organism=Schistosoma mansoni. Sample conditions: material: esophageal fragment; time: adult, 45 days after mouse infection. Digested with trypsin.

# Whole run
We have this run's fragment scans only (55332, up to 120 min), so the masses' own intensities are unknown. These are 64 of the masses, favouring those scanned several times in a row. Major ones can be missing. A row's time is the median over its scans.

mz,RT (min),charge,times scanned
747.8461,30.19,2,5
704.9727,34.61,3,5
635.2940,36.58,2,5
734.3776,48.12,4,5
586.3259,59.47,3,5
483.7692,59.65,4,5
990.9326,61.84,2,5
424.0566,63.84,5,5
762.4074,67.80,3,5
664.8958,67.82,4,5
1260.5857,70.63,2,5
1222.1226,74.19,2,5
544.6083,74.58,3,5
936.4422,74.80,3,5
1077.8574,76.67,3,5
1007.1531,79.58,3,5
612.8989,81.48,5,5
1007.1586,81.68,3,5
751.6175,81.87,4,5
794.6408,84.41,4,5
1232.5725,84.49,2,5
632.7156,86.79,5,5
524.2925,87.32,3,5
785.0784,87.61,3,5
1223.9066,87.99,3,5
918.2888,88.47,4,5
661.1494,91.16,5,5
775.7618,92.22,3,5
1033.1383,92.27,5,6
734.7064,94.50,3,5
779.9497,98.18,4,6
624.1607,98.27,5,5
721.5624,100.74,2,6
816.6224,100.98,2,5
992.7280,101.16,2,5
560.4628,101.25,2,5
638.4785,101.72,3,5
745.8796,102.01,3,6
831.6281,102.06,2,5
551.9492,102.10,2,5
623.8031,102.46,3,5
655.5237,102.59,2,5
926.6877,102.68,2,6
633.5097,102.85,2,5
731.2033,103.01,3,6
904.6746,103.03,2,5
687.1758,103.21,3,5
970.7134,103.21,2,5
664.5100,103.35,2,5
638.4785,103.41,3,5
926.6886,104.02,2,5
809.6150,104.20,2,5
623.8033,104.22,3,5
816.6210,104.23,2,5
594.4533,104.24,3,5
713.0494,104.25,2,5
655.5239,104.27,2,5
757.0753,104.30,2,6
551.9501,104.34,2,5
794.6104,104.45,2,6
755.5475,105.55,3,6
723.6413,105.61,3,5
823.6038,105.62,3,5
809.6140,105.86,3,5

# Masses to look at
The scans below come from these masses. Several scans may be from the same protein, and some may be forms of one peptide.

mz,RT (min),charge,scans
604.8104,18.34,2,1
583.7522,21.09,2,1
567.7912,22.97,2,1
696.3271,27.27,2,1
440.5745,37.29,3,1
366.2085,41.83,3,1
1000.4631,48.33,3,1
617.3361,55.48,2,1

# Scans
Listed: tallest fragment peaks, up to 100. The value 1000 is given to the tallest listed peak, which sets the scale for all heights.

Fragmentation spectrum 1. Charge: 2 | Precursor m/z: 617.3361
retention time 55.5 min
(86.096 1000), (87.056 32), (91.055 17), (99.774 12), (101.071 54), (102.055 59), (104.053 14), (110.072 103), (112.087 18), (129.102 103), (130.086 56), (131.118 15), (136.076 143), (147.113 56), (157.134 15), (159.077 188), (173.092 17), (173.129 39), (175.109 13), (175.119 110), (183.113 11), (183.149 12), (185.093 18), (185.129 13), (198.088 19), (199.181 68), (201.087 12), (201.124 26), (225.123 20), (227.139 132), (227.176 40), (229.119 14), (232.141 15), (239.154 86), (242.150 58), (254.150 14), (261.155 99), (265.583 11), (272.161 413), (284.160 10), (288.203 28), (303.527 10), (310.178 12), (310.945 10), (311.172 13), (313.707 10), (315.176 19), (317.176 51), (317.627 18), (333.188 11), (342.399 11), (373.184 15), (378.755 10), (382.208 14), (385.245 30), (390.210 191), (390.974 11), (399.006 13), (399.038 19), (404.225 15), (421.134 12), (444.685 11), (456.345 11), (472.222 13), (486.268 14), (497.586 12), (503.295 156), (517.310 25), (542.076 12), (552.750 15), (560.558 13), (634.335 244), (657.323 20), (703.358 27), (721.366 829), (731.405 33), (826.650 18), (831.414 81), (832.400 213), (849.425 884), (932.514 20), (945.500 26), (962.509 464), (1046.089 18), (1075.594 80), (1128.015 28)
Best hit: SALLQSMLGTGR
ID confidence: almost certain
Alternatives: none in contention
Peaks accounted for: 86.096 imm. L/I | 101.071 imm. Q | 104.053 imm. M | 112.087 imm. R-NH3 | 157.134 int(AL-CO) | 159.077 b2 | 175.119 y1 | 185.129 int(AL) | 199.181 int(LL-CO) | 227.176 int(LL) | 232.141 y2 | 242.150 int(LQ) | 254.150 b3-H2O | 272.161 b3 | 315.176 y3-H2O | 333.188 y3 | 373.184 y4-NH3 | 385.245 b4 | 390.210 y4 | 486.268 y5-NH3 | 503.295 y5 | 634.335 y6 | 703.358 y7-H2O | 721.366 y7 | 831.414 y8-H2O | 832.400 y8-NH3 | 849.425 y8 | 962.509 y9 | 1075.594 y10

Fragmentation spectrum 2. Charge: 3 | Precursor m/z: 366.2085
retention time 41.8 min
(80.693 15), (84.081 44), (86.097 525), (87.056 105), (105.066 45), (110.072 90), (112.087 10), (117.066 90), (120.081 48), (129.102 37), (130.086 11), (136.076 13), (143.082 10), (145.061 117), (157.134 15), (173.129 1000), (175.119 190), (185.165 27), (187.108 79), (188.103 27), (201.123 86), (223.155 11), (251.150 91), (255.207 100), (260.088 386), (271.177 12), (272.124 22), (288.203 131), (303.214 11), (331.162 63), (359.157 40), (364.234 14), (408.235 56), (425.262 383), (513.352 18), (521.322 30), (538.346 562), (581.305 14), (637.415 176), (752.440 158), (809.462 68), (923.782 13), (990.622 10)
Best hit: SISGDVLHLR
ID confidence: almost certain
Alternatives: none in contention
Peaks accounted for: 86.097 imm. L/I | 110.072 imm. H | 112.087 imm. R-NH3 | 117.066 int(SG-CO) | 145.061 int(SG) | 173.129 a2 | 175.119 y1 | 201.123 b2 | 223.155 int(LH-CO) | 251.150 int(LH) | 260.088 int(SGD) | 271.177 y2-NH3 | 272.124 int(GDV) | 288.203 y2 | 359.157 int(SGDV) | 364.234 int(LHL) | 408.235 y3-NH3 | 425.262 y3 | 521.322 y4-NH3 | 538.346 y4 | 637.415 y5 | 752.440 y6 | 809.462 y7

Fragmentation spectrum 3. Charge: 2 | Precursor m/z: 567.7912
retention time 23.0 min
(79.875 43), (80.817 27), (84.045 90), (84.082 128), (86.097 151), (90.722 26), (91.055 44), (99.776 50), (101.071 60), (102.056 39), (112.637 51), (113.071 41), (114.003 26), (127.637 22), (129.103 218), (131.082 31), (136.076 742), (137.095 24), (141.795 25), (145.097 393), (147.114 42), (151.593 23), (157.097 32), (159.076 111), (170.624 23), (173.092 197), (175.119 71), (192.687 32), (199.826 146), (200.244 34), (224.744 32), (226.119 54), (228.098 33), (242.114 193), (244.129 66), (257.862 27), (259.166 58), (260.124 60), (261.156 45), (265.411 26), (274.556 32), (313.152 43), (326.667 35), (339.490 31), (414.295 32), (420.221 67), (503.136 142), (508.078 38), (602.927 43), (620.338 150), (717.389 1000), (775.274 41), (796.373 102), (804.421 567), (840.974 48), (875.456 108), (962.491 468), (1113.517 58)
Best hit: TASASPSLGTSR
ID confidence: almost certain
Alternatives: none in contention
Peaks accounted for: 86.097 imm. L/I | 131.082 int(AS-CO) | 145.097 a2 | 159.076 int(AS) | 173.092 b2 | 175.119 y1 | 242.114 b3-H2O | 260.124 b3 | 313.152 b4-H2O | 420.221 y4 | 620.338 y6 | 717.389 y7 | 804.421 y8 | 875.456 y9 | 962.491 y10

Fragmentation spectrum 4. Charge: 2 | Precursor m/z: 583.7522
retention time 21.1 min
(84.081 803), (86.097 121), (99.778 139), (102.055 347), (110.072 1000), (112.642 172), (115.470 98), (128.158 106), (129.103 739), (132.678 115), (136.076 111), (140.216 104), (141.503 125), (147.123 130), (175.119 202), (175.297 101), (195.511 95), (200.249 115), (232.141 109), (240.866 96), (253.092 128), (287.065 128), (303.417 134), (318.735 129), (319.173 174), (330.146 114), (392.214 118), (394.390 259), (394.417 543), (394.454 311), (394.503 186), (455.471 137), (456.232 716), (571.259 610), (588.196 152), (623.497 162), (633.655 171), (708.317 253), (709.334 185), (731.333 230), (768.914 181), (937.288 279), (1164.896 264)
Best hit: [-17.0265]-QFAEHDHSGR
ID confidence: almost certain
Alternatives: none in contention
Peaks accounted for: 102.055 imm. E | 110.072 imm. H | 175.119 y1 | 232.141 y2 | 319.173 y3 | 330.146 b3 | 456.232 y4 | 571.259 y5 | 708.317 y6

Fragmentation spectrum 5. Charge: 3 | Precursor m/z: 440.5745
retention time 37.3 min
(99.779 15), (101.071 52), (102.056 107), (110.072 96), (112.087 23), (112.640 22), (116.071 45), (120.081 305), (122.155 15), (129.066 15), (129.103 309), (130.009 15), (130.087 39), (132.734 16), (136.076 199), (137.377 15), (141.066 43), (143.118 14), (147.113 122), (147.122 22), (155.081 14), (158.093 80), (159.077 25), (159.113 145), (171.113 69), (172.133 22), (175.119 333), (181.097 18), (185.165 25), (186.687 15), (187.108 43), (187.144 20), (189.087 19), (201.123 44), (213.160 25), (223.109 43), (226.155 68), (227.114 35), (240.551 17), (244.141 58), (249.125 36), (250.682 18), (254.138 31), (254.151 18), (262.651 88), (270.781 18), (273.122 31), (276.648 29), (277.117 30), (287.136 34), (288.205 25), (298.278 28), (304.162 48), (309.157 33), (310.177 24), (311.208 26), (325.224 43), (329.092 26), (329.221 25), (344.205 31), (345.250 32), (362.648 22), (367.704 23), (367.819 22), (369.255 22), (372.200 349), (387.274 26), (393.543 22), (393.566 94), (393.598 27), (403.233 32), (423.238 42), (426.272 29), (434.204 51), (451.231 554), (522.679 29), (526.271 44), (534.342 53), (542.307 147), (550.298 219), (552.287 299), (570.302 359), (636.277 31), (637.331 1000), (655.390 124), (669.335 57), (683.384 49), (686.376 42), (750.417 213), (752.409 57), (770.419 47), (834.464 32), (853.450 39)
Best hit: SRQPTISVFER
ID confidence: almost certain
Alternatives: none in contention
Peaks accounted for: 101.071 imm. Q | 102.056 imm. E | 112.087 imm. R-NH3 | 120.081 imm. F | 158.093 y1-NH3 | 159.113 int(SV-CO) | 175.119 y1 | 187.108 int(SV) | 201.123 int(IS) | 227.114 b2-NH3 | 244.141 b2 | 249.125 int(FE-CO) | 276.648 b5-H2O^2+ | 277.117 int(FE) | 287.136 y2-NH3 | 304.162 y2 | 344.205 a3 | 372.200 b3 | 434.204 y3-NH3 | 451.231 y3 | 542.307 a5 | 550.298 y4 | 552.287 b5-H2O | 570.302 b5 | 637.331 y5 | 655.390 a6 | 683.384 b6 | 750.417 y6 | 752.409 b7-H2O | 770.419 b7

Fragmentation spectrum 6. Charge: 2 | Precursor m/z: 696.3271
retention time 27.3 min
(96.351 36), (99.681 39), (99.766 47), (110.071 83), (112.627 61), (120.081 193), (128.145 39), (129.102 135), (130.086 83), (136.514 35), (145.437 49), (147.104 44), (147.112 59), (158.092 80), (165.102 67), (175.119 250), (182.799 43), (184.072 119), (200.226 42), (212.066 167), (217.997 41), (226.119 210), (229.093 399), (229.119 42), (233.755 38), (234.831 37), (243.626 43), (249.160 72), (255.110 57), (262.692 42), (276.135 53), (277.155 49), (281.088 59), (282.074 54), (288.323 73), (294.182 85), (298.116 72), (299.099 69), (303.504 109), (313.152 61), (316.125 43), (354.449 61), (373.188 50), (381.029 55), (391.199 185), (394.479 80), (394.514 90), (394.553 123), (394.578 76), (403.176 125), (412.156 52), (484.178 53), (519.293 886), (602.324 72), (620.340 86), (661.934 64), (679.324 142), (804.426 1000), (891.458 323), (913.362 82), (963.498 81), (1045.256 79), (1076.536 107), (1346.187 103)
Best hit: NNSNASPSTPQFK
ID confidence: highly likely
Alternatives: none in contention
Peaks accounted for: 120.081 imm. F | 129.102 y1-H2O | 130.086 y1-NH3 | 147.112 y1 | 212.066 b2-NH3 | 226.119 int(PQ) | 229.093 b2 | 276.135 int(QF) | 277.155 y2-NH3 | 294.182 y2 | 298.116 b3-H2O | 299.099 b3-NH3 | 316.125 b3 | 373.188 int(PQF) | 412.156 b4-H2O | 484.178 b5-NH3 | 519.293 y4 | 602.324 y5-H2O | 620.340 y5 | 804.426 y7 | 891.458 y8 | 1076.536 y10

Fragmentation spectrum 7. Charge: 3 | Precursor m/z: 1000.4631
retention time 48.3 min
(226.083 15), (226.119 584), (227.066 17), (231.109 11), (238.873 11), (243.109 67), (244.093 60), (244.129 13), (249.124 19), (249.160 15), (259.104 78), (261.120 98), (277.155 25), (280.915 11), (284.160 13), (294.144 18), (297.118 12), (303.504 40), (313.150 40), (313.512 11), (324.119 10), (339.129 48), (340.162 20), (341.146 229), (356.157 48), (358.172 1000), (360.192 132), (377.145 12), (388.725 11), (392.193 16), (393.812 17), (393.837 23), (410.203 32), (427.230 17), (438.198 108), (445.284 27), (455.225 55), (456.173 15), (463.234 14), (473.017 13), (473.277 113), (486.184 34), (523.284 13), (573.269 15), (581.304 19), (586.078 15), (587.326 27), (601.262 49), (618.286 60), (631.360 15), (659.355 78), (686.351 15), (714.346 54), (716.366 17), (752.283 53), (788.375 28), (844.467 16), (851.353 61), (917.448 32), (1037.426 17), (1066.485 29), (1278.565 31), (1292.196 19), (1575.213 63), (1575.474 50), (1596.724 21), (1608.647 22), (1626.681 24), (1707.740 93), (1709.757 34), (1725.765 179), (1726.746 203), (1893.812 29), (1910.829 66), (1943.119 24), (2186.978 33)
Best hit: SGNPVYLWPEGSDHEVSKPDSSSSVPQN
ID confidence: highly likely
Alternatives: none in contention
Peaks accounted for: 226.119 int(PQ) | 231.109 a3 | 243.109 y2-H2O | 244.093 y2-NH3 | 249.160 int(YL-CO) | 259.104 b3 | 261.120 y2 | 277.155 int(YL) | 284.160 int(SVP) | 339.129 b4-NH3 | 340.162 y3-H2O | 341.146 y3-NH3 | 356.157 b4 | 358.172 y3 | 360.192 int(PVY) | 427.230 a5 | 438.198 b5-NH3 | 455.225 b5 | 463.234 int(YLW) | 473.277 int(PVYL) | 486.184 int(PEGSD) | 573.269 y11^2+ | 601.262 b6-NH3 | 618.286 b6 | 659.355 int(PVYLW) | 714.346 b7-NH3 | 917.448 b8

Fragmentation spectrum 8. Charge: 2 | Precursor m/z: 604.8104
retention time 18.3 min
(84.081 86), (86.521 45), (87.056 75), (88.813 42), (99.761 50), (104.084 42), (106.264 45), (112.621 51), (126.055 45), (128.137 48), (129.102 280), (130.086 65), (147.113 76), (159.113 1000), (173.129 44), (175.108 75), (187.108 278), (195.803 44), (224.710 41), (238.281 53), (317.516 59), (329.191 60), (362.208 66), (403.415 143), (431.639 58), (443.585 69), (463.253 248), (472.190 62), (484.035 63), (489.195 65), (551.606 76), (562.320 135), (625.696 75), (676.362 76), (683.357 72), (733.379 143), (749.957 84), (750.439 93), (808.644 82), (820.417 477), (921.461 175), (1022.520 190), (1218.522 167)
Best hit: SVTTSGNVTTNK
ID confidence: almost certain
Alternatives: none in contention
Peaks accounted for: 84.081 imm. K-NH3 | 87.056 imm. N | 129.102 y1-H2O | 130.086 y1-NH3 | 147.113 y1 | 159.113 a2 | 187.108 b2 | 362.208 y3 | 463.253 y4 | 562.320 y5 | 676.362 y6 | 733.379 y7 | 820.417 y8 | 921.461 y9 | 1022.520 y10

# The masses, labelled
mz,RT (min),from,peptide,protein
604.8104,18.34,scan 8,SVTTSGNVTTNK,"Troponin I (TnI), putative (A0A3Q0KDP5)"
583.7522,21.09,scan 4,[-17.0265]-QFAEHDHSGR,"Troponin I (TnI), putative (A0A3Q0KDP5)"
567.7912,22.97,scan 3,TASASPSLGTSR,"Troponin I (TnI), putative (A0A3Q0KDP5)"
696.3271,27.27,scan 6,NNSNASPSTPQFK,"Troponin I (TnI), putative (A0A3Q0KDP5)"
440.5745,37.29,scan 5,SRQPTISVFER,"Troponin I (TnI), putative (A0A3Q0KDP5)"
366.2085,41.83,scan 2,SISGDVLHLR,"Troponin I (TnI), putative (A0A3Q0KDP5)"
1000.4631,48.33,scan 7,SGNPVYLWPEGSDHEVSKPDSSSSVPQN,"Troponin I (TnI), putative (A0A3Q0KDP5)"
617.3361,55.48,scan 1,SALLQSMLGTGR,"Troponin I (TnI), putative (A0A3Q0KDP5)"

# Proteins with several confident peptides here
- Scans 1, 2, 3, 4, 5, 6, 7 and 8: 8 peptides of Troponin I (TnI), putative (A0A3Q0KDP5). These scans cover residues 151-172, 399-409, 415-426, 464-473, 836-860 and 878-905 of its 905 residues.